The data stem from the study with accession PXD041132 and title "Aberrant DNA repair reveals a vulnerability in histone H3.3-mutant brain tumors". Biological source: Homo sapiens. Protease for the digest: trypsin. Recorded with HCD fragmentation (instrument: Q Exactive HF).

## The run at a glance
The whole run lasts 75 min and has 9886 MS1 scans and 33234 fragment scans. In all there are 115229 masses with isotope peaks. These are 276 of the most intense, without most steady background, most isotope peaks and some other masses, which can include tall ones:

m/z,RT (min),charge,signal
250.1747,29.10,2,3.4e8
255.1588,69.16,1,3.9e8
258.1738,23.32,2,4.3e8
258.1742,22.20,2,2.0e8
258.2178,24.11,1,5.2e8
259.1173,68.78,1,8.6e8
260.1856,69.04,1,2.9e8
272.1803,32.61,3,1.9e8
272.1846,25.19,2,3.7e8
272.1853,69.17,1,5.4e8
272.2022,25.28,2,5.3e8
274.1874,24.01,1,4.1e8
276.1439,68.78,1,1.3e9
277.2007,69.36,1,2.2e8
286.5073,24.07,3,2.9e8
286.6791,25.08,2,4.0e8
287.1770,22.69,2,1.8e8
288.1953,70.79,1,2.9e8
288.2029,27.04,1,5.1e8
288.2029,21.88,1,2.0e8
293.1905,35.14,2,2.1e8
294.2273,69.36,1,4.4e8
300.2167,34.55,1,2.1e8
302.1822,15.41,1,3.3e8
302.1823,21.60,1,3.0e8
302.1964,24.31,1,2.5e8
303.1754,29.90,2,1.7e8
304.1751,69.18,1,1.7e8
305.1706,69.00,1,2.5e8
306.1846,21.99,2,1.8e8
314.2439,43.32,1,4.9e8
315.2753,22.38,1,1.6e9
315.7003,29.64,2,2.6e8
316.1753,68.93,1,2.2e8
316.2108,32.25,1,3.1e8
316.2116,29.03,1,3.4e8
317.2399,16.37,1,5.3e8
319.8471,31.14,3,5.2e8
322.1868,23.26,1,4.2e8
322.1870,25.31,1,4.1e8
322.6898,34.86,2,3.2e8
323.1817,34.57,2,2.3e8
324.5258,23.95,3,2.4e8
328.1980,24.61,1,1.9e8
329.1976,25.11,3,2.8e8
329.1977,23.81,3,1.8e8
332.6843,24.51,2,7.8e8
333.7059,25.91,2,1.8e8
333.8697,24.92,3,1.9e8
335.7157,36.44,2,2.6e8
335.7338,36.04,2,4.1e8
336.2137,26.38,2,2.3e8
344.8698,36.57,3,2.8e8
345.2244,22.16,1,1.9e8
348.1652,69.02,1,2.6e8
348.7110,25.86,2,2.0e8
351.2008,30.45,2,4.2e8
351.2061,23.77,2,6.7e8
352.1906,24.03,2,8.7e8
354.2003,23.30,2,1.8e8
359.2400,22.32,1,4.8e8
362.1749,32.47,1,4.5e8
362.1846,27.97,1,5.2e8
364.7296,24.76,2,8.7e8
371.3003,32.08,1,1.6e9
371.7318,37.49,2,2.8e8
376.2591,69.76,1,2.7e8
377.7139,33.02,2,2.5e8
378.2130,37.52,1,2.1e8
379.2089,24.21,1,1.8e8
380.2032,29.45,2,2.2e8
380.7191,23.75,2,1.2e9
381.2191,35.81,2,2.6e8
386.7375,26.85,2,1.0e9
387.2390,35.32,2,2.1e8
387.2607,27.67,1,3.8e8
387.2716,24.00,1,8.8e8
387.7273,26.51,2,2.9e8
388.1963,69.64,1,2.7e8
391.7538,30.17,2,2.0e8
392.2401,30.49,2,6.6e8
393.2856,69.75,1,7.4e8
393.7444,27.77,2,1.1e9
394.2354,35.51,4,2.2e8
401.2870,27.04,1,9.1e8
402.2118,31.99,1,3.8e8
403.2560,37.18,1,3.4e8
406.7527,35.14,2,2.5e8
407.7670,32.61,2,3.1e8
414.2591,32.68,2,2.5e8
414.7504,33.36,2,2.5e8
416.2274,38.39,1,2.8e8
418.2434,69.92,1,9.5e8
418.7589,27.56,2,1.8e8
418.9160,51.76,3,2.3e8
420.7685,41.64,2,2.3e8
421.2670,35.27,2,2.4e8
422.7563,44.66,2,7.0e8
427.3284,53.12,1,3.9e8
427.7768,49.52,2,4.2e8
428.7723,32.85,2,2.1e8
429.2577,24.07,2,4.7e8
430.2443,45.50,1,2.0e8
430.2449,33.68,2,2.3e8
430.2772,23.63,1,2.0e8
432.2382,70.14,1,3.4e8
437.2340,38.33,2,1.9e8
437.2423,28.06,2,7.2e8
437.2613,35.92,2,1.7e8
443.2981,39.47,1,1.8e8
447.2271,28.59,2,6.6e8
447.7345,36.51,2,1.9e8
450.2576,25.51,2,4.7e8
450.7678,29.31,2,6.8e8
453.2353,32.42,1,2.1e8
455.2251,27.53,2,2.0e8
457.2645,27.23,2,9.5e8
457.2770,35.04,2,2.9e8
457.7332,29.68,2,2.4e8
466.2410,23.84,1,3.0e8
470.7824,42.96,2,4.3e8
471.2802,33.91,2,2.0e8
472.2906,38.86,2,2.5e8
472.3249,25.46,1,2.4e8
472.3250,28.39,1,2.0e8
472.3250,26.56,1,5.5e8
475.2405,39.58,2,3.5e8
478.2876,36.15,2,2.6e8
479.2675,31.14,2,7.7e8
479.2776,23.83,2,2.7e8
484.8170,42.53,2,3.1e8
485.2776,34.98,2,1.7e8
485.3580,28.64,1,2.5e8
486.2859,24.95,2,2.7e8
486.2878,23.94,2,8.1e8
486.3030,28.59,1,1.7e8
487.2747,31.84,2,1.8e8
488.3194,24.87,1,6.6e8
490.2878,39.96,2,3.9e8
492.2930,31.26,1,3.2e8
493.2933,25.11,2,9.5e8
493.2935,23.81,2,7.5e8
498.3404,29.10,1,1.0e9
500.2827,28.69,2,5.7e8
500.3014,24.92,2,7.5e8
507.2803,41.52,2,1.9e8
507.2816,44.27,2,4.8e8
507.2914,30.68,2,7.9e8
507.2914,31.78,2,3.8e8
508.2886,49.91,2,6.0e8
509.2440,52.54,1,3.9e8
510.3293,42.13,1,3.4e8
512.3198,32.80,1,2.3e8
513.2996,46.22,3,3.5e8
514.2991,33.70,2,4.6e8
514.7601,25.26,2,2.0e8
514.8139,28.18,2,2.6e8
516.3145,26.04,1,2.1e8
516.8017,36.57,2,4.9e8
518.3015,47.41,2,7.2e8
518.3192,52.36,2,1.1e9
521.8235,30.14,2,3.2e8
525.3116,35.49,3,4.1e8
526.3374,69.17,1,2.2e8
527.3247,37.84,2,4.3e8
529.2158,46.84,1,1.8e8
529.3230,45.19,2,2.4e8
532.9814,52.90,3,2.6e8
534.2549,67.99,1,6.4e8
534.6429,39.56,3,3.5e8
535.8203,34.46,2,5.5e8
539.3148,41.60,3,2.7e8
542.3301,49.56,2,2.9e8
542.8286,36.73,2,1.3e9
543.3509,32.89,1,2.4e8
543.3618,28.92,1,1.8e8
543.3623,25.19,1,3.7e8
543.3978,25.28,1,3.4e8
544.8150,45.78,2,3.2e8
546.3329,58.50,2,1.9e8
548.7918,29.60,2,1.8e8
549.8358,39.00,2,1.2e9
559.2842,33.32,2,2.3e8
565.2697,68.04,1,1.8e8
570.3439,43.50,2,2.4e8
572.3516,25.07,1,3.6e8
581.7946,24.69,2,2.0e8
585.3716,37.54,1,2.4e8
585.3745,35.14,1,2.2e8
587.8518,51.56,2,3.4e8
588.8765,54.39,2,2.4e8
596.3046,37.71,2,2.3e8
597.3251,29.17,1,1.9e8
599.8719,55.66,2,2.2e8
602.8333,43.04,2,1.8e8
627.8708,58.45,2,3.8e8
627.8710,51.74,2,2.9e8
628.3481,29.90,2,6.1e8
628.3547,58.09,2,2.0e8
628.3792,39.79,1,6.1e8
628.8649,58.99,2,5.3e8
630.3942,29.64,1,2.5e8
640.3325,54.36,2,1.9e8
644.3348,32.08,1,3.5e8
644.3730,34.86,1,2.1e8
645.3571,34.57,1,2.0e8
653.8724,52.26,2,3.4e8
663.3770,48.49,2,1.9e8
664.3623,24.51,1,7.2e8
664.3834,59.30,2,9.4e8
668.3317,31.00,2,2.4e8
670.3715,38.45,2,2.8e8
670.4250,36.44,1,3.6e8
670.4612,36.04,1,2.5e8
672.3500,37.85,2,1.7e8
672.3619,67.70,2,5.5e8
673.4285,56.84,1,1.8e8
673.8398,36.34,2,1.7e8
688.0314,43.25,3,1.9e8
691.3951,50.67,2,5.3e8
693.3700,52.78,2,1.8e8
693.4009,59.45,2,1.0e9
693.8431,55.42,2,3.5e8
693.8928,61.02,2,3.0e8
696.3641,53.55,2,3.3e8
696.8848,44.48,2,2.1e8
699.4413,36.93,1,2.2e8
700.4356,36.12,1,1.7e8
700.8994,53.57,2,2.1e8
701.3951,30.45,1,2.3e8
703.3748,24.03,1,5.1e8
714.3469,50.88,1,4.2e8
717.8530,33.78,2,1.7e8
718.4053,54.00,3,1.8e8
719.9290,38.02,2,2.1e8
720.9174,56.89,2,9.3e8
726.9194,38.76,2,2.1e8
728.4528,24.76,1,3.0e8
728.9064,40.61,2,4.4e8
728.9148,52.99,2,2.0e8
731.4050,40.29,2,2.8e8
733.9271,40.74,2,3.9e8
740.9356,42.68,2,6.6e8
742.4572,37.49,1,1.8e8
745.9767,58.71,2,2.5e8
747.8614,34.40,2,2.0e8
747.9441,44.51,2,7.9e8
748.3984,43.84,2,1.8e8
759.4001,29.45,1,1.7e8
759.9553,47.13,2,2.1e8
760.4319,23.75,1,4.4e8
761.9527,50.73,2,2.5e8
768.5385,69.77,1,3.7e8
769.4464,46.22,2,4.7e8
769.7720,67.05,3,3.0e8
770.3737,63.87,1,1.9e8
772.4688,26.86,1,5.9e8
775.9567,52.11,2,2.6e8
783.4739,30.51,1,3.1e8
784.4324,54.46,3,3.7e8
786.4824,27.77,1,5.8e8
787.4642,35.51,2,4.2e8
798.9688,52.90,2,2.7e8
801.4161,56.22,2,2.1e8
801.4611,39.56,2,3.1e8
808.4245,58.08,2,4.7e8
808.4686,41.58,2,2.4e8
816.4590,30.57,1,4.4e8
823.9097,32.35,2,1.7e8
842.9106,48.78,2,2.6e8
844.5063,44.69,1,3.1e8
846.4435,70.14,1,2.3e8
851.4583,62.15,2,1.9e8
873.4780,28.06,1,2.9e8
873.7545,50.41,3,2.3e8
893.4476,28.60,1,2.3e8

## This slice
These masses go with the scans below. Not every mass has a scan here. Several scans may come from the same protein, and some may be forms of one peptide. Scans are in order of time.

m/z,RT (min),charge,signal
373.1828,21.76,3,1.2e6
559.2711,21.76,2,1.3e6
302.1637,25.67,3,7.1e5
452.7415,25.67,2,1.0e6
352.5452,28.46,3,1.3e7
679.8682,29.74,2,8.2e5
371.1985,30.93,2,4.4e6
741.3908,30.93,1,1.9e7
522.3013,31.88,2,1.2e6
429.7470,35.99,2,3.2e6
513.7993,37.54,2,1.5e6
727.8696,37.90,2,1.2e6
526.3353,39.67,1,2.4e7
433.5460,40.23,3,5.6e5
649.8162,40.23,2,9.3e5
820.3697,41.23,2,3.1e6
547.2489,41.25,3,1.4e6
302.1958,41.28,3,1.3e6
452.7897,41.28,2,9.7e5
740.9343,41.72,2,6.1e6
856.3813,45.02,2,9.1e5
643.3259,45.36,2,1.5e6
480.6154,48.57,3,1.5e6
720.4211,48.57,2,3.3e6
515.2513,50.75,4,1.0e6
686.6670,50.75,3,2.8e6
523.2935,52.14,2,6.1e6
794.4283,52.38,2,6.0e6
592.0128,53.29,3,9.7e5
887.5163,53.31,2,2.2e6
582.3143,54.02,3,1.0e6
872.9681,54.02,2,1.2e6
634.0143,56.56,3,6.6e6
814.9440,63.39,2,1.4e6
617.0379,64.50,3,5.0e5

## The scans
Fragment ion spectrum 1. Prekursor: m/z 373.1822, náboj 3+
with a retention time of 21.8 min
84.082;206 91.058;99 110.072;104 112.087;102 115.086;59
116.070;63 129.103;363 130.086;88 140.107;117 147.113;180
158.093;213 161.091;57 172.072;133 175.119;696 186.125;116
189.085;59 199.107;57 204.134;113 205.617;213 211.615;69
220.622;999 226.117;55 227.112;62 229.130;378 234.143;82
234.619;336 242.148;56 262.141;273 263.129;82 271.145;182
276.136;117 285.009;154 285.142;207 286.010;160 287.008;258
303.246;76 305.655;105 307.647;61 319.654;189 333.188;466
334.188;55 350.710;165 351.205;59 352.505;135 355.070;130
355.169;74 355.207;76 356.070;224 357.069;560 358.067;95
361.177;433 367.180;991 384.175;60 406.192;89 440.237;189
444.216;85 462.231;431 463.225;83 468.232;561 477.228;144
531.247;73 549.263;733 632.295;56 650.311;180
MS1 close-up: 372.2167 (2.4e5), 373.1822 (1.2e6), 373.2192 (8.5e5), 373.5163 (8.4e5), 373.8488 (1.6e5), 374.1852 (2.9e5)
Annotated peaks:
- 175.119: y_1 +R
- 333.188: y_3 +GT
- 462.231: y_4 +E
- 549.263: y_5 +S
- 650.311: y_6 +T
- 263.129: y_7+++ +H
- 468.232: b_4
- 234.619: b_4++
- 285.142: b_5++ +T
- 158.093: y_1-NH3
- 444.216: y_4-H2O
- 531.247: y_5-H2O
- 632.295: y_6-H2O
- 227.112: b_2-NH3
- 276.136: b_5-H2O++
- 319.654: b_6-H2O++
- 384.175: b_7-H2O++
- 440.237: a_4
- 367.180: p-H2O+++
- 161.091: internal TS-CO
- 189.085: internal TS
- 110.072: immonium H
- 112.087: immonium R-NH3
Top candidate: SRSHTSEGTR (very strong)

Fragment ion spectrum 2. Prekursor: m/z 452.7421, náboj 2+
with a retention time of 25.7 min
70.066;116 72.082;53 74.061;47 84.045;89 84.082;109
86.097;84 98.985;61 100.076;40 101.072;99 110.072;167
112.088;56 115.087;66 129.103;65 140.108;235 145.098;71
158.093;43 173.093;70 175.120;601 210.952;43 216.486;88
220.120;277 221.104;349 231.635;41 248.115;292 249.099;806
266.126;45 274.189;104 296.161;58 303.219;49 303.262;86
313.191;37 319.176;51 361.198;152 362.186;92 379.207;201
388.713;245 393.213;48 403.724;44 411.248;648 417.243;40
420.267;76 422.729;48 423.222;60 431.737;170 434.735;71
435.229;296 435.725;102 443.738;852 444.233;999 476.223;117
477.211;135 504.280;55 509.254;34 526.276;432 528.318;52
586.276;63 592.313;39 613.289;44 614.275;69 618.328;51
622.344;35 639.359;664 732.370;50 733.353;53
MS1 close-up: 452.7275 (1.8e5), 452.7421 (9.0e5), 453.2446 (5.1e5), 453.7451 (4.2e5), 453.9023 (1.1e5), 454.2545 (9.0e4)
Annotated peaks:
- 175.120: y_1 +R
- 274.189: y_2 +V
- 411.248: y_3 +H
- 526.276: y_4 +D
- 639.359: y_5 +L
- 388.713: y_6++ +H
- 266.126: b_2 +QH
- 379.207: b_3 +L
- 158.093: y_1-NH3
- 509.254: y_4-NH3
- 248.115: b_2-H2O
- 249.099: b_2-NH3
- 361.198: b_3-H2O
- 362.186: b_3-NH3
- 476.223: b_4-H2O
- 477.211: b_4-NH3
- 613.289: b_5-H2O
- 614.275: b_5-NH3
- 101.072: a_1
- 443.738: p-H2O++
- 444.233: p-NH3++
- 72.082: immonium V
- 84.045: immonium Q-NH3
- 86.097: immonium L/I
- 110.072: immonium H
- 112.088: immonium R-NH3
Top candidate: QHLDHVR (very strong)

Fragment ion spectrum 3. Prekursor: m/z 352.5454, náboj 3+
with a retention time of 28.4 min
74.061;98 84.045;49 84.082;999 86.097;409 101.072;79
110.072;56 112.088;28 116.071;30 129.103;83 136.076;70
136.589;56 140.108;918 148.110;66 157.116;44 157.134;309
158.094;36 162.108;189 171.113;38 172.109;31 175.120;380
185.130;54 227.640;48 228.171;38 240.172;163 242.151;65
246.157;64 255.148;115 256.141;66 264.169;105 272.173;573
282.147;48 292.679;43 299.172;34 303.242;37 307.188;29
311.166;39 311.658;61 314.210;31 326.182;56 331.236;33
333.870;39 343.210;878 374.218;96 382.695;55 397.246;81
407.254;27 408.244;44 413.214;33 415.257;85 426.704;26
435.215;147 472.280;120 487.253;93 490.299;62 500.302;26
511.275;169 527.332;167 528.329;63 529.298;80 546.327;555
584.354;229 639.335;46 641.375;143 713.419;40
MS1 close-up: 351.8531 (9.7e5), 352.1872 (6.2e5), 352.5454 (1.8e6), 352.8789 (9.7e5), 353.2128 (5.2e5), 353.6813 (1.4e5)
Annotated peaks:
- 175.120: y_1 +R
- 246.157: y_2 +A
- 343.210: y_3 +P
- 172.109: y_3++
- 527.332: y_5 +LA
- 264.169: y_5++
- 157.116: b_2++ +KK(prop)
- 529.298: b_4 +DT
- 713.419: b_6 +LA
- 158.094: y_1-NH3
- 326.182: y_3-NH3
- 148.110: b_2-H2O++
- 74.061: immonium T
- 84.082: immonium K-NH3
- 86.097: immonium L/I
- 112.088: immonium R-NH3
Top candidate: KK(prop)DTLAPAR (weak); alternatively K(prop)KDTLAPAR (very weak)

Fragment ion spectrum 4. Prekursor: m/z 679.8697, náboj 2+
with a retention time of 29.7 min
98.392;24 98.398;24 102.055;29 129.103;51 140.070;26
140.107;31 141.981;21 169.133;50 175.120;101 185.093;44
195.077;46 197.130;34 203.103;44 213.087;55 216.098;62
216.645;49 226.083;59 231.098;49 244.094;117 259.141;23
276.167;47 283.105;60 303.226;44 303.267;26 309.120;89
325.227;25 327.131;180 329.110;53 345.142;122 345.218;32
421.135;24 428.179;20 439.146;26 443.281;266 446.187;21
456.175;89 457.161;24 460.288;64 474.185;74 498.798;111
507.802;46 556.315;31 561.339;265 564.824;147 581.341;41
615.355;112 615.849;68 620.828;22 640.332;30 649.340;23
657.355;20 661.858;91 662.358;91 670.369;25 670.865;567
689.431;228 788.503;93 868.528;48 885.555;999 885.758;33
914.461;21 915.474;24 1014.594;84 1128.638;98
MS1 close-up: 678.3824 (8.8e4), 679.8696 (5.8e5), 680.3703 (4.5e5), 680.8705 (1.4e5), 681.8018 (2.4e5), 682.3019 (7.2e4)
Annotated peaks:
- 175.120: y_1 +R
- 276.167: y_2 +T
- 460.288: y_3 +K(prop)
- 561.339: y_4 +T
- 689.431: y_5 +K
- 345.218: y_5++
- 788.503: y_6 +V
- 885.555: y_7 +P
- 443.281: y_7++
- 1014.594: y_8 +E
- 507.802: y_8++
- 1128.638: y_9 +N
- 564.824: y_9++
- 615.355: y_10++ +T
- 231.098: b_2 +ET
- 345.142: b_3 +N
- 474.185: b_4 +E
- 259.141: y_2-NH3
- 868.528: y_7-NH3
- 498.798: y_8-H2O++
- 556.315: y_9-NH3++
- 213.087: b_2-H2O
- 327.131: b_3-H2O
- 456.175: b_4-H2O
- 457.161: b_4-NH3
- 102.055: a_1
- 203.103: a_2
- 446.187: a_4
- 670.865: p-H2O++
- 169.133: internal PV-CO
- 197.130: internal PV
- 216.098: internal TN
- 226.083: internal NE-H2O
- 244.094: internal NE
- 325.227: internal PVK
Top candidate: ETNEPVKTK(prop)TR (strong)

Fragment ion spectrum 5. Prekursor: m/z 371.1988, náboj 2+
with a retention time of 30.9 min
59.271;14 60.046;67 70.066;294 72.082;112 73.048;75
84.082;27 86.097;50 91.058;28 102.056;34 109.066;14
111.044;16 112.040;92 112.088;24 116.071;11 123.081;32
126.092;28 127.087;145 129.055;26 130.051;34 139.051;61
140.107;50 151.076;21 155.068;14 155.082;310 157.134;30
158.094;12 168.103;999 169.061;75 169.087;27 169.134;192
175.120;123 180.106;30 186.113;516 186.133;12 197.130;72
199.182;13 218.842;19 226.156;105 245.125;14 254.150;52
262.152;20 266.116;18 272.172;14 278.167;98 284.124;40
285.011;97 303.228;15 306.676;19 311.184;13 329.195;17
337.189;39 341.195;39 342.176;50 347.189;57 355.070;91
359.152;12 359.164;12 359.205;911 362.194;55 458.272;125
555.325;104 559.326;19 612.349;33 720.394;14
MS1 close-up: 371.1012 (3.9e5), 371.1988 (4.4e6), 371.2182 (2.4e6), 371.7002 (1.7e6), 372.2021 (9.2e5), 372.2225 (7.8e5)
Annotated peaks:
- 175.120: y_1 +R
- 262.152: y_2 +S
- 359.205: y_3 +P
- 458.272: y_4 +V
- 555.325: y_5 +P
- 278.167: y_5++
- 612.349: y_6 +G
- 306.676: y_6++
- 130.051: b_1 +(ac)-S
- 284.124: b_3 +GP
- 158.094: y_1-NH3
- 245.125: y_2-NH3
- 341.195: y_3-H2O
- 342.176: y_3-NH3
- 169.061: b_2-H2O
- 266.116: b_3-H2O
- 102.056: a_1
- 362.194: p-H2O++
- 254.150: internal GPV
- 60.046: immonium S
- 70.066: immonium P
- 72.082: immonium V
- 112.088: immonium R-NH3
Top candidate: (ac)-SGPVPSR (very strong)

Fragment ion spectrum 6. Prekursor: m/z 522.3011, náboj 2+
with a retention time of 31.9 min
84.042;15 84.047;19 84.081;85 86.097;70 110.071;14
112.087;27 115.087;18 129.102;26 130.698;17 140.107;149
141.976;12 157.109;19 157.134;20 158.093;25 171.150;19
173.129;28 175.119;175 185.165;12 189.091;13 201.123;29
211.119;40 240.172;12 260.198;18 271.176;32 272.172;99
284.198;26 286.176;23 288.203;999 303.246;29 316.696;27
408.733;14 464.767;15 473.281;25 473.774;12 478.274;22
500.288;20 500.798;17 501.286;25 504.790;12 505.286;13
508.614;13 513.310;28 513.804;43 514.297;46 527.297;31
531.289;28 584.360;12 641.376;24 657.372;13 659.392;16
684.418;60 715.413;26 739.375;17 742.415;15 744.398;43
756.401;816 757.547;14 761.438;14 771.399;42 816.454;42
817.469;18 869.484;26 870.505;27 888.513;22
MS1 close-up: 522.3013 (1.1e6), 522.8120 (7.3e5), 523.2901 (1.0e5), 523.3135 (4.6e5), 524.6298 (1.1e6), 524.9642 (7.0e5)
Annotated peaks:
- 175.119: y_1 +R
- 288.203: y_2 +L
- 531.289: y_5 +AGD
- 715.413: y_6 +K(prop)
- 816.454: y_7 +T
- 408.733: y_7++
- 513.310: b_4
- 641.376: b_6 +AG
- 756.401: b_7 +D
- 869.484: b_8 +L
- 157.109: y_1-H2O
- 158.093: y_1-NH3
- 271.176: y_2-NH3
- 478.274: y_8-NH3++
- 211.119: b_2-NH3
- 739.375: b_7-NH3
- 286.176: internal TK(prop)
- 86.097: immonium L/I
- 112.087: immonium R-NH3
Top candidate: ARTK(prop)AGDLR (strong)

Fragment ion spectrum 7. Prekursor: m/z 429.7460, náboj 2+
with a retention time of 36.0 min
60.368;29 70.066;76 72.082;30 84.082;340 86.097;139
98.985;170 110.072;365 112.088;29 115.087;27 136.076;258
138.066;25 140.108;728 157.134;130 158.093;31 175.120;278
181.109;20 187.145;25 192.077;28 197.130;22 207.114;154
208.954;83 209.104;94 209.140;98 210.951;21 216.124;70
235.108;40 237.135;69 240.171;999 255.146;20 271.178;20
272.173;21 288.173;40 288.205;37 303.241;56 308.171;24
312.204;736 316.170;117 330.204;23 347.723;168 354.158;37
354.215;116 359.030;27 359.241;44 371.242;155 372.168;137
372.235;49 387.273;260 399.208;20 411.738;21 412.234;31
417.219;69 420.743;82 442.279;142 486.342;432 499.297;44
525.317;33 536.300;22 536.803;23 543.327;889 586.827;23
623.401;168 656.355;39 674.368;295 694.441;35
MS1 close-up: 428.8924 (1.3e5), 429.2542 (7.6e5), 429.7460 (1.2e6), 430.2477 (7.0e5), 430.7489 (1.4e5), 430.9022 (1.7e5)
Annotated peaks:
- 175.120: y_1 +R
- 371.242: y_3 +PV
- 442.279: y_4 +A
- 543.327: y_5 +T
- 674.368: y_6 +M
- 316.170: b_2 +K(prop)M
- 417.219: b_3 +T
- 158.093: y_1-NH3
- 354.215: y_3-NH3
- 525.317: y_5-H2O
- 656.355: y_6-H2O
- 399.208: b_3-H2O
- 157.134: a_1
- 288.173: a_2
- 420.743: p-H2O++
- 70.066: immonium P
- 72.082: immonium V
- 112.088: immonium R-NH3
Top candidate: K(prop)MTAPVR (strong)

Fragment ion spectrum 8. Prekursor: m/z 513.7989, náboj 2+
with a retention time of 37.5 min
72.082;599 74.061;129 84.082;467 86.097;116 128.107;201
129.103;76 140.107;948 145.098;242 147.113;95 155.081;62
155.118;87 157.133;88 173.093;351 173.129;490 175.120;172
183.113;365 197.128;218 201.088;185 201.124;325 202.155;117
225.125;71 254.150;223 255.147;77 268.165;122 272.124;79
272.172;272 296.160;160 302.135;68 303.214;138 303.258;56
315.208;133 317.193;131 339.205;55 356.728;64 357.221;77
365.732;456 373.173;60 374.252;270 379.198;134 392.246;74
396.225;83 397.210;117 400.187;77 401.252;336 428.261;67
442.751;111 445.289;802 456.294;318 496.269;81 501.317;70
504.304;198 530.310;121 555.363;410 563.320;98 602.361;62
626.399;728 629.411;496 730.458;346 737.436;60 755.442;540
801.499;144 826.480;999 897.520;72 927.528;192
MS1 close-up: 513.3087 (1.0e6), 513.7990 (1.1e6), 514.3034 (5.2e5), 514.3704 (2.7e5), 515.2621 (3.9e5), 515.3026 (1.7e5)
Annotated peaks:
- 175.120: y_1 +R
- 272.172: y_2 +P
- 456.294: y_3 +K(prop)
- 555.363: y_4 +V
- 626.399: y_5 +A
- 826.480: y_7 +AE
- 927.528: y_8 +T
- 201.124: b_2 +VT
- 255.147: y_2-NH3
- 737.436: y_6-H2O
- 183.113: b_2-H2O
- 254.150: b_3-H2O
- 173.129: a_2
- 272.124: internal AEA
- 302.135: internal TAE
- 373.173: internal TAEA
- 72.082: immonium V
- 74.061: immonium T
Top candidate: VTAEAVK(prop)PR (strong)

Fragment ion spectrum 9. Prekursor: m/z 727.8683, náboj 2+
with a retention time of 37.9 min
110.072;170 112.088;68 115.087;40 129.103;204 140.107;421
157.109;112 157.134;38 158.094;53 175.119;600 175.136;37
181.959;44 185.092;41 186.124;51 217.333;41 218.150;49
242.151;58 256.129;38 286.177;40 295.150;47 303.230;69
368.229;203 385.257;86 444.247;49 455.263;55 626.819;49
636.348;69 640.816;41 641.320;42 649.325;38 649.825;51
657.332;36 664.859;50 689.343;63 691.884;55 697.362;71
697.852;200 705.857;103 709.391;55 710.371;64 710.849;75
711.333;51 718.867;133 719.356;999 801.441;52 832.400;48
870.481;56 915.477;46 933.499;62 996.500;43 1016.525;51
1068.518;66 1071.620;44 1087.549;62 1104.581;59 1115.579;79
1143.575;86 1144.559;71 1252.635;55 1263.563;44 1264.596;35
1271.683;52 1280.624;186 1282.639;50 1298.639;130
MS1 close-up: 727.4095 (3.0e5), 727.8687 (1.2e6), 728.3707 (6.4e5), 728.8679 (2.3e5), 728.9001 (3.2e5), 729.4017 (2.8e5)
Annotated peaks:
- 175.119: y_1 +R
- 801.441: y_6
- 915.477: y_7 +N
- 1298.639: y_10 +GYY
- 649.825: y_10++
- 711.333: b_6
- 996.500: b_8 +TK(prop)
- 1143.575: b_9 +F
- 1280.624: b_10 +H
- 640.816: b_10++
- 157.109: y_1-H2O
- 158.094: y_1-NH3
- 295.150: y_2-NH3
- 641.320: y_10-NH3++
- 1115.579: a_9
- 1252.635: a_10
- 718.867: p-H2O++
- 719.356: p-NH3++
- 286.177: internal TK(prop)
- 110.072: immonium H
- 112.088: immonium R-NH3
Top candidate: RGYYNGTK(prop)FHR (strong)

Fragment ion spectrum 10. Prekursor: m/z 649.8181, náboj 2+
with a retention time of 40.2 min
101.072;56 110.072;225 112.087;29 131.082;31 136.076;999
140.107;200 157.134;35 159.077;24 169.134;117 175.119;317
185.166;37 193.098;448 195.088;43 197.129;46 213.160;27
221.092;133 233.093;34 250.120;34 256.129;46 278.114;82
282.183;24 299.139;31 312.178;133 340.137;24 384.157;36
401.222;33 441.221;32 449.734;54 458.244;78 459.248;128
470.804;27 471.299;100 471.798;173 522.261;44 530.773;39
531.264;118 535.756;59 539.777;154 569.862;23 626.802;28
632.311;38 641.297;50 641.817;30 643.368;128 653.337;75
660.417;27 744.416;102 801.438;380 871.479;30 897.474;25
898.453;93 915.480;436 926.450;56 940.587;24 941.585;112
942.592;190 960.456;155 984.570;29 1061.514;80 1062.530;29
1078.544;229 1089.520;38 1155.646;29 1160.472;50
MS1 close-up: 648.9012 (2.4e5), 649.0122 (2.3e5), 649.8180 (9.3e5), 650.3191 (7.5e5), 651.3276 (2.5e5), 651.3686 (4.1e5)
Relative to scan 9, this peptide measures about 156.10 Da lighter. Shared peaks include that scan's y_1, y_6 and y_7.
Annotated peaks:
- 175.119: y_1 +R
- 312.178: y_2 +H
- 459.248: y_3 +F
- 643.368: y_4 +K(prop)
- 744.416: y_5 +T
- 801.438: y_6 +G
- 401.222: y_6++
- 915.480: y_7 +N
- 458.244: y_7++
- 1078.544: y_8 +Y
- 539.777: y_8++
- 221.092: b_2 +GY
- 384.157: b_3 +Y
- 897.474: y_7-H2O
- 898.453: y_7-NH3
- 449.734: y_7-NH3++
- 1061.514: y_8-NH3
- 530.773: y_8-H2O++
- 531.264: y_8-NH3++
- 193.098: a_2
- 131.082: internal GT-CO
- 159.077: internal GT
- 250.120: internal YN-CO
- 278.114: internal YN
- 110.072: immonium H
- 112.087: immonium R-NH3
- 136.076: immonium Y
Top candidate: GYYNGTK(prop)FHR (strong)

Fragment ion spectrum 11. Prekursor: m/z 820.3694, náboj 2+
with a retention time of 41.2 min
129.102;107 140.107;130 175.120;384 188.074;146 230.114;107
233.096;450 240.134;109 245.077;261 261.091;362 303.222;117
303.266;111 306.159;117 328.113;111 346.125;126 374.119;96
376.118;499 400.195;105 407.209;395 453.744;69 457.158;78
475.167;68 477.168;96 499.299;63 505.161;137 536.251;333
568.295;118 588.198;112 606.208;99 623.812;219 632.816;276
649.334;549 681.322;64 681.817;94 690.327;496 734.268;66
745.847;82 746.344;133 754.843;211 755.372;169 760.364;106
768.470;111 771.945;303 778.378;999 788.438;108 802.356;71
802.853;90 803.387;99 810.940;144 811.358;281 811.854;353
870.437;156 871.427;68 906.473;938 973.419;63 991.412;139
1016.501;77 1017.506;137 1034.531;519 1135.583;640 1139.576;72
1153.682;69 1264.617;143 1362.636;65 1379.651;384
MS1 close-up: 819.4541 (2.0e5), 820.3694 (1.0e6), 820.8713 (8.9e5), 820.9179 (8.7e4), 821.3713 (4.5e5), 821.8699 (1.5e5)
Annotated peaks:
- 175.120: y_1 +R
- 306.159: y_2 +M
- 407.209: y_3 +T
- 536.251: y_4 +E
- 649.334: y_5 +L
- 778.378: y_6 +E
- 906.473: y_7 +K
- 453.744: y_7++
- 1034.531: y_8 +Q
- 1135.583: y_9 +T
- 568.295: y_9++
- 1264.617: y_10 +E
- 632.816: y_10++
- 1379.651: y_11 +D
- 690.327: y_11++
- 754.843: y_12++ +E
- 261.091: b_2 +ME
- 376.118: b_3 +D
- 505.161: b_4 +E
- 606.208: b_5 +T
- 734.268: b_6 +Q
- 991.412: b_8 +KE
- 760.364: y_6-H2O
- 1017.506: y_8-NH3
- 623.812: y_10-H2O++
- 681.322: y_11-H2O++
- 681.817: y_11-NH3++
- 745.847: y_12-H2O++
- 746.344: y_12-NH3++
- 588.198: b_5-H2O
- 233.096: a_2
- 477.168: a_4
- 811.358: p-H2O++
- 811.854: p-NH3++
- 230.114: internal TQ
- 245.077: internal ED
- 328.113: internal DET-H2O
- 346.125: internal DET
- 374.119: internal EDE
- 475.167: internal EDET
Top candidate: MEDETQKELETMR (very strong)

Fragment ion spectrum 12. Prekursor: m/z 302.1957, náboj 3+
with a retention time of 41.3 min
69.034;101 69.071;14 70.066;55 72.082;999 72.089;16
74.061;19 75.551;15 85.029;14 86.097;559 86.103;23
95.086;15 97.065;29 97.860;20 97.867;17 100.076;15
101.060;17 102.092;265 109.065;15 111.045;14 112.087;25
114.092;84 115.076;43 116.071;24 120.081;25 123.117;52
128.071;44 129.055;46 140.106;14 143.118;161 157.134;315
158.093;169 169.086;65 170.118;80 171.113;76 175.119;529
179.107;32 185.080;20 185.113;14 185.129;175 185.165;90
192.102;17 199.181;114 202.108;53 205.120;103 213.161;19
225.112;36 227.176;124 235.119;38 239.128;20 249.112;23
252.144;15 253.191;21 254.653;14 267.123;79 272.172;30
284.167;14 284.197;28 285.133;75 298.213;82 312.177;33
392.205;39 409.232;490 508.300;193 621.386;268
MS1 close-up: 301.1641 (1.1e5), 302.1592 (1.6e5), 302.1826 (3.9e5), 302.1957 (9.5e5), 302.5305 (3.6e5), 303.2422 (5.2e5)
Annotated peaks:
- 175.119: y_1 +R
- 312.177: y_2 +H
- 409.232: y_3 +P
- 205.120: y_3++
- 508.300: y_4 +V
- 254.653: y_4++
- 621.386: y_5 +L
- 171.113: b_2 +VA
- 284.197: b_3 +I
- 158.093: y_1-NH3
- 392.205: y_3-NH3
- 143.118: a_2
- 157.134: internal AI-CO
- 185.129: internal AI
- 185.165: internal LV-CO
- 199.181: internal IL-CO
- 213.161: internal LV
- 227.176: internal IL
- 235.119: internal PH
- 298.213: internal AIL
- 70.066: immonium P
- 72.082: immonium V
- 86.097: immonium L/I
- 112.087: immonium R-NH3
Top candidate: VAILVPHR (very strong)

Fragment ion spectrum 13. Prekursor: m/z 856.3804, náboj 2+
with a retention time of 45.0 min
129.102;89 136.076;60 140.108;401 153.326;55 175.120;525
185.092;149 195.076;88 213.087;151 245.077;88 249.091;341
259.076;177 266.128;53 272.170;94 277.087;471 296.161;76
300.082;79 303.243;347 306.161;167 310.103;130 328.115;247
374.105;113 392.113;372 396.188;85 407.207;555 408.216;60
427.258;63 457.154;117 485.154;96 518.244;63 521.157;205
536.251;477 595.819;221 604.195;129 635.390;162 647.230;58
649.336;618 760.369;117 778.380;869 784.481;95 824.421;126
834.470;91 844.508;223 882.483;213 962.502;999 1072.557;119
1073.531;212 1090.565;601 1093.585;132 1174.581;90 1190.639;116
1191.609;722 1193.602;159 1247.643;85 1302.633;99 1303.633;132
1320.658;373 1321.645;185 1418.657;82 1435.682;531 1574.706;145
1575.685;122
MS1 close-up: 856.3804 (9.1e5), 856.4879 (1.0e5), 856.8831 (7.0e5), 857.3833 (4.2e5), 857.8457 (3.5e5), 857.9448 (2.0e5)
Compared with scan 11, this peptide measures about 72.02 Da heavier. Recurring here: that scan's y_1, y_2, y_3, y_4, y_5 and y_6.
Annotated peaks:
- 175.120: y_1 +R
- 306.161: y_2 +M
- 407.207: y_3 +T
- 536.251: y_4 +E
- 649.336: y_5 +L
- 778.380: y_6 +E
- 962.502: y_7 +K(prop)
- 1090.565: y_8 +Q
- 1191.609: y_9 +T
- 1320.658: y_10 +E
- 1435.682: y_11 +D
- 277.087: b_2 +M(ox)E
- 392.113: b_3 +D
- 521.157: b_4 +E
- 518.244: y_4-H2O
- 760.369: y_6-H2O
- 1072.557: y_8-H2O
- 1073.531: y_8-NH3
- 1174.581: y_9-NH3
- 1302.633: y_10-H2O
- 1303.633: y_10-NH3
- 1418.657: y_11-NH3
- 213.087: b_2-CH4SO
- 259.076: b_2-H2O
- 328.115: b_3-CH4SO
- 374.105: b_3-H2O
- 604.195: b_5-H2O
- 249.091: a_2
- 245.077: internal ED
- 427.258: internal K(prop)EL
Top candidate: M(ox)EDETQK(prop)ELETMR (strong)

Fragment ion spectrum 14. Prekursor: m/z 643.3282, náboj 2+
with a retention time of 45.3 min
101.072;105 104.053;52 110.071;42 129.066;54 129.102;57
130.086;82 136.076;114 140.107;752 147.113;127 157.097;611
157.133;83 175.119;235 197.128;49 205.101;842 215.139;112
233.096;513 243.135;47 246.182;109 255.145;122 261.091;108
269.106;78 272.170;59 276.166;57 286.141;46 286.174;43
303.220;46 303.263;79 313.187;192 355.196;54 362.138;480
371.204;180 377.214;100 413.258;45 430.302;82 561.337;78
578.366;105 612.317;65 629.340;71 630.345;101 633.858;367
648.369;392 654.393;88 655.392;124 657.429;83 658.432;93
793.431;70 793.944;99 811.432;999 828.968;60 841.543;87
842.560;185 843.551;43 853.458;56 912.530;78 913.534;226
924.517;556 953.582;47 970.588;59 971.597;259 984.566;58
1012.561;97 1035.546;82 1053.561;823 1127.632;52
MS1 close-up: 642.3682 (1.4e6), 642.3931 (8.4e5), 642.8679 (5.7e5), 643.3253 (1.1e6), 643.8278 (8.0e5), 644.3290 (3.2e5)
Annotated peaks:
- 175.119: y_1 +R
- 276.166: y_2 +T
- 377.214: y_3 +T
- 561.337: y_4 +K(prop)
- 648.369: y_5 +S
- 811.432: y_6 +Y
- 924.517: y_7 +I
- 1053.561: y_8 +E
- 233.096: b_2 +TM
- 362.138: b_3 +E
- 1035.546: y_8-H2O
- 205.101: a_2
- 215.139: internal EI-CO
- 243.135: internal EI
- 261.091: internal ME
- 286.174: internal K(prop)T
- 104.053: immonium M
- 136.076: immonium Y
Top candidate: TMEIYSK(prop)TTR (strong)

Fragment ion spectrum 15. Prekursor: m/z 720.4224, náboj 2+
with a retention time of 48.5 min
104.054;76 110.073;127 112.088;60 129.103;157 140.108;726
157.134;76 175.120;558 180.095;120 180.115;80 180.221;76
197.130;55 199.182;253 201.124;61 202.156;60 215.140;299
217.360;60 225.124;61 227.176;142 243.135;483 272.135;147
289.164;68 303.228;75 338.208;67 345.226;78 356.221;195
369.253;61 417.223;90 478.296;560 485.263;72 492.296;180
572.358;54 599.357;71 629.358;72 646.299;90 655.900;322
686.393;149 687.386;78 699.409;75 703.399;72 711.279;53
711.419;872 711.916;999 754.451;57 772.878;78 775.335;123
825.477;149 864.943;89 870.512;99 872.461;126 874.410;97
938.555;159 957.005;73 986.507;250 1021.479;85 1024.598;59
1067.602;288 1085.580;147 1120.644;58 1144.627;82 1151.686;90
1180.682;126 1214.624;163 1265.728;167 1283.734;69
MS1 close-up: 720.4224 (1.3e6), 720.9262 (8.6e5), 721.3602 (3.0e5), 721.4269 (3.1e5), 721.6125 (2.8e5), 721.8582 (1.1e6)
Annotated peaks:
- 175.120: y_1 +R
- 289.164: y_2 +N
- 572.358: y_4 +K(prop)V
- 686.393: y_5 +N
- 478.296: y_7++ +LR
- 599.357: y_9++ +IE
- 655.900: y_10++ +L
- 243.135: b_2 +EL
- 356.221: b_3 +I
- 485.263: b_4 +E
- 754.451: b_6 +LR
- 1151.686: b_9 +NK(prop)V
- 1265.728: b_10 +N
- 272.135: y_2-NH3
- 825.477: y_6-NH3
- 938.555: y_7-NH3
- 1067.602: y_8-NH3
- 1180.682: y_9-NH3
- 225.124: b_2-H2O
- 338.208: b_3-H2O
- 215.140: a_2
- 711.419: p-H2O++
- 711.916: p-NH3++
- 199.182: internal LI-CO
- 227.176: internal LI
- 112.088: immonium R-NH3
Top candidate: ELIELRNK(prop)VNR (strong)

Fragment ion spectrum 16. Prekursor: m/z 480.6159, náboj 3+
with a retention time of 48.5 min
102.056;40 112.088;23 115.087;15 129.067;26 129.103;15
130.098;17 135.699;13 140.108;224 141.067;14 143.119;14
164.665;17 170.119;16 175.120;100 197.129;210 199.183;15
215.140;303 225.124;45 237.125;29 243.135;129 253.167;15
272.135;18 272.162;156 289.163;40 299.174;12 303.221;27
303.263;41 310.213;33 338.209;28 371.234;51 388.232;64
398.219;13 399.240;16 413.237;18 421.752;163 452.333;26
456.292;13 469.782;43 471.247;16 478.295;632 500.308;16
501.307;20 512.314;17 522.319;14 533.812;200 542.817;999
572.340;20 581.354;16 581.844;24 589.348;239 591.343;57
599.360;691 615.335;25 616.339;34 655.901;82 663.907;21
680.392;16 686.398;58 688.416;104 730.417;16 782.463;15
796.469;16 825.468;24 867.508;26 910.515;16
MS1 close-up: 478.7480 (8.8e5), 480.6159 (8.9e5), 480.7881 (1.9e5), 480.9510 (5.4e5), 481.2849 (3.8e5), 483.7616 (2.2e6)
The same neutral mass as scan 15, at another charge and at about the same time. The peaks in common include scan 15's b_2, y_1, y_2, y_5, y_7++, y_9++ and y_10++.
Annotated peaks:
- 175.120: y_1 +R
- 289.163: y_2 +N
- 388.232: y_3 +V
- 686.398: y_5 +NK(prop)
- 421.752: y_6++ +R
- 478.295: y_7++ +L
- 542.817: y_8++ +E
- 599.360: y_9++ +I
- 655.901: y_10++ +L
- 243.135: b_2 +EL
- 272.135: y_2-NH3
- 825.468: y_6-NH3
- 413.237: y_6-NH3++
- 469.782: y_7-NH3++
- 533.812: y_8-H2O++
- 225.124: b_2-H2O
- 338.209: b_3-H2O
- 102.056: a_1
- 215.140: a_2
- 299.174: internal NK(prop)
- 112.088: immonium R-NH3
Top candidate: ELIELRNK(prop)VNR (strong)

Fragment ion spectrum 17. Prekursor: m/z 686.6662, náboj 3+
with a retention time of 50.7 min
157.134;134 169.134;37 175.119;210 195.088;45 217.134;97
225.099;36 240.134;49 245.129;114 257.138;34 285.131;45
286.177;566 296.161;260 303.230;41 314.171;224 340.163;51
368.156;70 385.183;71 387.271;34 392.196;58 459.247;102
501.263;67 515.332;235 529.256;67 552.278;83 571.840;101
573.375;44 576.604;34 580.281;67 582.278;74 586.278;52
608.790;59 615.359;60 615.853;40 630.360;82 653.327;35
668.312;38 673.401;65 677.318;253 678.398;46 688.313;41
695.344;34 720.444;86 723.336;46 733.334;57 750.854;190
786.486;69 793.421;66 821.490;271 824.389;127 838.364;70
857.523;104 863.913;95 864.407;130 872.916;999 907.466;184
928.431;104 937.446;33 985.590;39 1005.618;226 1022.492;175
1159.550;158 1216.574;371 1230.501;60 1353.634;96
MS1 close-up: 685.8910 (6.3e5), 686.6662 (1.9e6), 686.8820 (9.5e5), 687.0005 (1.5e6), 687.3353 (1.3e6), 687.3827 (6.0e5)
Annotated peaks:
- 175.119: y_1 +R
- 387.271: y_3 +LV
- 515.332: y_4 +Q
- 630.360: y_5 +D
- 793.421: y_6 +Y
- 907.466: y_7 +N
- 1022.492: y_8 +D
- 1159.550: y_9 +H
- 580.281: y_9++
- 1216.574: y_10 +G
- 608.790: y_10++
- 1353.634: y_11 +H
- 677.318: y_11++
- 750.854: y_12++ +F
- 824.389: y_13++ +F
- 872.916: y_14++ +P
- 582.278: y_14+++
- 314.171: b_2 +K(prop)E
- 668.312: y_11-H2O++
- 863.913: y_14-H2O++
- 864.407: y_14-NH3++
- 928.431: y_15-H2O++
- 296.161: b_2-H2O
- 157.134: a_1
- 286.177: a_2
- 195.088: internal HG
- 217.134: internal PF-CO
- 245.129: internal PF
- 392.196: internal PFF
- 529.256: internal PFFH
- 586.278: internal PFFHG
- 723.336: internal PFFHGH
Top candidate: K(prop)EPFFHGHDNYDQLVR (strong)

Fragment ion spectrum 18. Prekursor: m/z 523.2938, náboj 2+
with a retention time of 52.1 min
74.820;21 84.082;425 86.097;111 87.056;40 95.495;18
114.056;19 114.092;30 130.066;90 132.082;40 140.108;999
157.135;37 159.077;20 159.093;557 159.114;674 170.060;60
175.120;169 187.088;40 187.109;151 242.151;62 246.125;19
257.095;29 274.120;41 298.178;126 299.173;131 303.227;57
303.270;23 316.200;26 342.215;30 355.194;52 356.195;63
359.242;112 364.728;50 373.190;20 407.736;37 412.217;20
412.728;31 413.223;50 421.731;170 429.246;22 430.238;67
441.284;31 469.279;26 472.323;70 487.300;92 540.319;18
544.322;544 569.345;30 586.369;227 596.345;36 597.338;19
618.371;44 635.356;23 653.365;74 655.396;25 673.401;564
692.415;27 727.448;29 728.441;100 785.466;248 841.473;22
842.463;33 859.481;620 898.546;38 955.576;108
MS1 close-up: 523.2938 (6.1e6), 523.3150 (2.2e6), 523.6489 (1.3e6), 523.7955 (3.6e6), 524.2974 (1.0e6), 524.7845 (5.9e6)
Annotated peaks:
- 175.120: y_1 +R
- 359.242: y_2 +K(prop)
- 472.323: y_3 +L
- 586.369: y_4 +N
- 673.401: y_5 +S
- 859.481: y_6 +W
- 187.109: b_2 +SV
- 373.190: b_3 +W
- 342.215: y_2-NH3
- 569.345: y_4-NH3
- 655.396: y_5-H2O
- 841.473: y_6-H2O
- 842.463: y_6-NH3
- 421.731: y_6-NH3++
- 159.114: a_2
- 246.125: internal WS-CO
- 274.120: internal WS
- 86.097: immonium L/I
- 87.056: immonium N
- 159.093: immonium W
Top candidate: SVWSNLK(prop)R (strong)

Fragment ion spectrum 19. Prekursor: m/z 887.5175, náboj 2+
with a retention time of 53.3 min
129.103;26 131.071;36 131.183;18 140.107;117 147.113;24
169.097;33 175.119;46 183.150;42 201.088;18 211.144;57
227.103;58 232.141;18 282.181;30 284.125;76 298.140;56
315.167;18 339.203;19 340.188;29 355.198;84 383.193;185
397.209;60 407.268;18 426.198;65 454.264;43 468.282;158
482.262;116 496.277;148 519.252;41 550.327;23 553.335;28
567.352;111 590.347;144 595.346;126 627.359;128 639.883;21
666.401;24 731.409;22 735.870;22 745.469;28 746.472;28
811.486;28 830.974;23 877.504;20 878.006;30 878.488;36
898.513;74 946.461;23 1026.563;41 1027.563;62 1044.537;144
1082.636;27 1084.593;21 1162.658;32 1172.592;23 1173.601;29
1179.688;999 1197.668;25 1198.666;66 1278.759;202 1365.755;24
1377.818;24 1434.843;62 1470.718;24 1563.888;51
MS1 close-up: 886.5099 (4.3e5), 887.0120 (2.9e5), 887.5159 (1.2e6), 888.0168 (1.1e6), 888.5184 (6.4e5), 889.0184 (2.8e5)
Annotated peaks:
- 175.119: y_1 +R
- 627.359: y_5
- 811.486: y_6 +K(prop)
- 898.513: y_7 +S
- 1082.636: y_8 +K(prop)
- 1179.688: y_9 +P
- 590.347: y_9++
- 1278.759: y_10 +V
- 639.883: y_10++
- 1377.818: y_11 +V
- 1434.843: y_12 +G
- 1563.888: y_13 +E
- 830.974: y_14++ +P
- 211.144: b_2 +LP
- 340.188: b_3 +E
- 397.209: b_4 +G
- 496.277: b_5 +V
- 595.346: b_6 +V
- 1162.658: y_9-NH3
- 183.150: a_2
- 468.282: a_5
- 567.352: a_6
- 227.103: internal PE
- 282.181: internal PK(prop)
- 284.125: internal PEG
- 339.203: internal PQL
- 383.193: internal PEGV
- 482.262: internal PEGVV
- 553.335: internal PK(prop)SK(prop)
Top candidate: LPEGVVPK(prop)SK(prop)PQLNR (strong)

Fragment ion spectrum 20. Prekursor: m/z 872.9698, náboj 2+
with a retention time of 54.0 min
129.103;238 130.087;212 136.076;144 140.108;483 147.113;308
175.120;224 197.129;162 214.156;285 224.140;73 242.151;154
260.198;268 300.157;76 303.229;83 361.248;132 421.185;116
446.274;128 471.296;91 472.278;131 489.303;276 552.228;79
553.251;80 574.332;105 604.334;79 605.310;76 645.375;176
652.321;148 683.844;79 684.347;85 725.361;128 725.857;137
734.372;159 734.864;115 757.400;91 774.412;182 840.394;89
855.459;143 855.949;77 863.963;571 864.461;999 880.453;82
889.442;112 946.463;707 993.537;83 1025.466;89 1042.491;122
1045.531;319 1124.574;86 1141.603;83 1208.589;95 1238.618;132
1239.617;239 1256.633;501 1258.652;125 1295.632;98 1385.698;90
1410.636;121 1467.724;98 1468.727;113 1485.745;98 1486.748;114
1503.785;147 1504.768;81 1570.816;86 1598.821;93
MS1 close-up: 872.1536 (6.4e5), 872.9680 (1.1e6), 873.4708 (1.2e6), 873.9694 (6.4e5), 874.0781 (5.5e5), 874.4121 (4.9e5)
Annotated peaks:
- 147.113: y_1 +K
- 260.198: y_2 +L
- 361.248: y_3 +T
- 489.303: y_4 +Q
- 604.334: y_5 +D
- 1503.785: y_12
- 242.151: b_2 +QL
- 1141.603: b_9
- 1256.633: b_10 +D
- 1485.745: b_12 +QT
- 1598.821: b_13 +L
- 129.103: y_1-H2O
- 130.087: y_1-NH3
- 471.296: y_4-H2O
- 472.278: y_4-NH3
- 1486.748: y_12-NH3
- 224.140: b_2-H2O
- 880.453: b_7-NH3
- 993.537: b_8-NH3
- 1124.574: b_9-NH3
- 1238.618: b_10-H2O
- 1239.617: b_10-NH3
- 683.844: b_11-H2O++
- 684.347: b_11-NH3++
- 1467.724: b_12-H2O
- 1468.727: b_12-NH3
- 734.372: b_12-H2O++
- 734.864: b_12-NH3++
- 214.156: a_2
- 863.963: p-H2O++
- 864.461: p-NH3++
Top candidate: QLEEQLRIMDQTLK (strong)

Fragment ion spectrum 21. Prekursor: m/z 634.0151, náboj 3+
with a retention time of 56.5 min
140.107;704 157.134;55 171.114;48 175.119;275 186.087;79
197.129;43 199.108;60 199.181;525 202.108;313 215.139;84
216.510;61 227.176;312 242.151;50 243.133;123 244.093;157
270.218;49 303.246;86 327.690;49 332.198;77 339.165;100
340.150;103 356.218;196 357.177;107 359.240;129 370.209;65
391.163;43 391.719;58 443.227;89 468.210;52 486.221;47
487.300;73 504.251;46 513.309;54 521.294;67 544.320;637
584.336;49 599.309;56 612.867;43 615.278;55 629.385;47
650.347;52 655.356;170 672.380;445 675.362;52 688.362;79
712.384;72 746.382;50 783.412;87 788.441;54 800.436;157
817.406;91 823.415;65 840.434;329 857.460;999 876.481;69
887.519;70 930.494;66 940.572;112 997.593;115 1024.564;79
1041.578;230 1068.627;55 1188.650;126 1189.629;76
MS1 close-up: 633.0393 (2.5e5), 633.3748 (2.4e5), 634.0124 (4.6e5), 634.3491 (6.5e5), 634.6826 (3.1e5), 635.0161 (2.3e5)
Annotated peaks:
- 175.119: y_1 +R
- 359.240: y_2 +K(prop)
- 487.300: y_3 +Q
- 544.320: y_4 +G
- 672.380: y_5 +Q
- 800.436: y_6 +Q
- 857.460: y_7 +G
- 1041.578: y_8 +K(prop)
- 521.294: y_8++
- 1188.650: y_9 +F
- 227.176: b_2 +IL
- 356.218: b_3 +E
- 712.384: b_6 +LDQ
- 655.356: y_5-NH3
- 783.412: y_6-NH3
- 840.434: y_7-NH3
- 1024.564: y_8-NH3
- 650.347: y_10-NH3++
- 199.181: a_2
- 186.087: internal GQ
- 215.139: internal LE-CO
- 242.151: internal K(prop)G
- 243.133: internal LE
- 244.093: internal DQ
- 332.198: internal FK(prop)
- 357.177: internal LDQ
- 370.209: internal K(prop)GQ
- 391.163: internal DQF
- 486.221: internal ELDQ
Top candidate: ILELDQFK(prop)GQQGQK(prop)R (strong)

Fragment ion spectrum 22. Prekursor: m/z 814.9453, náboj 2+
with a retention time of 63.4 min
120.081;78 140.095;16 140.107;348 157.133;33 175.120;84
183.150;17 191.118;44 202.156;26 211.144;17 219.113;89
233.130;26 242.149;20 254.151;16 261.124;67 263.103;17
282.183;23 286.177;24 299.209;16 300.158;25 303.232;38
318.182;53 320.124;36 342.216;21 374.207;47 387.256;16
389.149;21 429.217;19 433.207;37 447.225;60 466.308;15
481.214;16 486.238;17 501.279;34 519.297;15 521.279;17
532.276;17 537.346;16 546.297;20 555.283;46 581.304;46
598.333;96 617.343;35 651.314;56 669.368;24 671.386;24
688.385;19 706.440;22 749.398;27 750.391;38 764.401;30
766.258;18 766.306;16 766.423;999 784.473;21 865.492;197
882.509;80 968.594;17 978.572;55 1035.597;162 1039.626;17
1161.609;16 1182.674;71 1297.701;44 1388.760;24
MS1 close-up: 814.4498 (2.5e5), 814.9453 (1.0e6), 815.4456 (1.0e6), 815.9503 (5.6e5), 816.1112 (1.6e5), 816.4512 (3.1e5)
Annotated peaks:
- 175.120: y_1 +R
- 501.279: y_5
- 598.333: y_6 +P
- 669.368: y_7 +A
- 766.423: y_8 +P
- 865.492: y_9 +V
- 978.572: y_10 +L
- 1035.597: y_11 +G
- 1182.674: y_12 +F
- 1297.701: y_13 +D
- 219.113: b_2 +FA
- 447.225: b_4 +LD
- 651.314: b_6 +FG
- 764.401: b_7 +L
- 581.304: y_6-NH3
- 749.398: y_8-NH3
- 429.217: b_4-H2O
- 191.118: a_2
- 263.103: internal DF
- 300.158: internal ALD
- 318.182: internal FGL
- 320.124: internal DFG
- 433.207: internal LDFG
- 120.081: immonium F
Top candidate: FALDFGLVPAPPAGTR (very strong)

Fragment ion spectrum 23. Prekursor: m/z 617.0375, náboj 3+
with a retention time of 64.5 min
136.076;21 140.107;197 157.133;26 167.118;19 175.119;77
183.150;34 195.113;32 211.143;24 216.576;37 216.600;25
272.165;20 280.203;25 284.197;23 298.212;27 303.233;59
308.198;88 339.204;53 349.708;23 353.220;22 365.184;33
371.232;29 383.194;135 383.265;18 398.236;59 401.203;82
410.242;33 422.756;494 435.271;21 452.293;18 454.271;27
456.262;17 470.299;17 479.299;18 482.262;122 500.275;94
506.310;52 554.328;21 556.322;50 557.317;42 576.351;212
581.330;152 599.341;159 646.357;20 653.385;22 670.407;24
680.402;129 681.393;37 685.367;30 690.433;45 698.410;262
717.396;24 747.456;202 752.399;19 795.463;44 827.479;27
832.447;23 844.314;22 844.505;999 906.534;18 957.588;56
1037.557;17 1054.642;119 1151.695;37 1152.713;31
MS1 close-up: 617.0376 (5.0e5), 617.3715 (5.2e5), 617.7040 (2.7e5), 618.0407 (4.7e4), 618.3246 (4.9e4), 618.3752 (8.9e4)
Annotated peaks:
- 175.119: y_1 +R
- 435.271: y_3 +FL
- 506.310: y_4 +A
- 690.433: y_5 +K(prop)
- 747.456: y_6 +G
- 844.505: y_7 +P
- 422.756: y_7++
- 957.588: y_8 +L
- 479.299: y_8++
- 1054.642: y_9 +P
- 1151.695: y_10 +P
- 576.351: y_10++
- 401.203: b_3 +ESK(prop)
- 500.275: b_4 +V
- 599.341: b_5 +V
- 698.410: b_6 +V
- 349.708: b_6++
- 795.463: b_7 +P
- 398.236: b_7++
- 827.479: y_7-NH3
- 383.194: b_3-H2O
- 482.262: b_4-H2O
- 581.330: b_5-H2O
- 680.402: b_6-H2O
- 167.118: internal PP-CO
- 183.150: internal PL-CO
- 195.113: internal PP
- 211.143: internal PL
- 284.197: internal K(prop)V
- 298.212: internal VVV
- 308.198: internal PPL
- 339.204: internal PGK(prop)
- 353.220: internal SK(prop)V-H2O
- 371.232: internal SK(prop)V
- 383.265: internal K(prop)VV
- 410.242: internal PGK(prop)A
- 470.299: internal SK(prop)VV
Top candidate: ESK(prop)VVVPPLPGK(prop)AFLR (moderate)

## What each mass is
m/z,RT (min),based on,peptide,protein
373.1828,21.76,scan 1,SRSHTSEGTR,NDRG1
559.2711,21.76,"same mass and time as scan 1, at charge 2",SRSHTSEGTR,NDRG1
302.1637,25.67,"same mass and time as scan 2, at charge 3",QHLDHVR,L3HYPDH
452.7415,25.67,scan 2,QHLDHVR,L3HYPDH
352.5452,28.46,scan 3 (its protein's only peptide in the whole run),KK(prop)DTLAPAR (uncertain),"KIAA0753, if the peptide is right (rests on one peptide)"
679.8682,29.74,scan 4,ETNEPVKTK(prop)TR,XRCC6
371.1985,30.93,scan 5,(ac)-SGPVPSR,CSNK2A1 (or a close relative)
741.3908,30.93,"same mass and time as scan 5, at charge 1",(ac)-SGPVPSR,CSNK2A1 (or a close relative)
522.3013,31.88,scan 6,ARTK(prop)AGDLR,XRCC6
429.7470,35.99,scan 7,K(prop)MTAPVR,LRRC42
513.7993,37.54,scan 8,VTAEAVK(prop)PR,LRRC42
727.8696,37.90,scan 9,RGYYNGTK(prop)FHR,PPIL1
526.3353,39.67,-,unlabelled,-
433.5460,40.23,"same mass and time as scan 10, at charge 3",GYYNGTK(prop)FHR,PPIL1
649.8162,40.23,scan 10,GYYNGTK(prop)FHR,PPIL1
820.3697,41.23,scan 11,MEDETQKELETMR,PITPNB
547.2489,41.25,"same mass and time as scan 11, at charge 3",MEDETQKELETMR,PITPNB
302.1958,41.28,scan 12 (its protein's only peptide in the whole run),VAILVPHR,B4GALT4 (rests on one peptide)
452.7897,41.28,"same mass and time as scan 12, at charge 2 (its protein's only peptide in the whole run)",VAILVPHR,B4GALT4 (rests on one peptide)
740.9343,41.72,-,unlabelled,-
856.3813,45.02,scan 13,M(ox)EDETQK(prop)ELETMR,PITPNB
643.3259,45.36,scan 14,TMEIYSK(prop)TTR,RFC2
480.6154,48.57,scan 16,ELIELRNK(prop)VNR,TFG
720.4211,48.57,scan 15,ELIELRNK(prop)VNR,TFG
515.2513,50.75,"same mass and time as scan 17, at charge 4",K(prop)EPFFHGHDNYDQLVR,CSNK2A1
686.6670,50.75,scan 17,K(prop)EPFFHGHDNYDQLVR,CSNK2A1
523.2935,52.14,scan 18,SVWSNLK(prop)R,MRPS5
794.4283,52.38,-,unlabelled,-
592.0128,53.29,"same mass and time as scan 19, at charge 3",LPEGVVPK(prop)SK(prop)PQLNR,MRPS18A
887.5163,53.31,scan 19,LPEGVVPK(prop)SK(prop)PQLNR,MRPS18A
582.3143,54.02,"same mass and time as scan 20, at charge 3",QLEEQLRIMDQTLK,TPM1 (or a close relative)
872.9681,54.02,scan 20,QLEEQLRIMDQTLK,TPM1 (or a close relative)
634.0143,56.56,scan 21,ILELDQFK(prop)GQQGQK(prop)R,XRCC6
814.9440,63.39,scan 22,FALDFGLVPAPPAGTR,L3HYPDH
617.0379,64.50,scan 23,ESK(prop)VVVPPLPGK(prop)AFLR (uncertain),"SNX3, if the peptide is right"

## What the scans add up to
- Scans 2 and 22: 2 peptides of Trans-3-hydroxy-L-proline dehydratase (L3HYPDH, Q96EM0). These scans cover residues 56-62 and 114-129 of its 354 residues.
- Scans 4, 6 and 21: 3 peptides of X-ray repair cross-complementing protein 6 (XRCC6, P12956). These scans cover residues 116-130, 186-194 and 291-301 of its 609 residues.
- Scans 5 and 17: 2 peptides of Casein kinase II subunit alpha (CSNK2A1, P68400). These scans cover residues 2-8 and 229-244 of its 391 residues. 1 of the peptides could also come from a close relative.
- Scans 7 and 8: 2 peptides of Leucine-rich repeat-containing protein 42 (LRRC42, Q9Y546). These scans cover residues 220-226 and 317-325 of its 428 residues.
- Scans 9 and 10: 2 peptides of Peptidyl-prolyl cis-trans isomerase-like 1 (PPIL1, Q9Y3C6). These scans cover residues 45-55 of its 166 residues.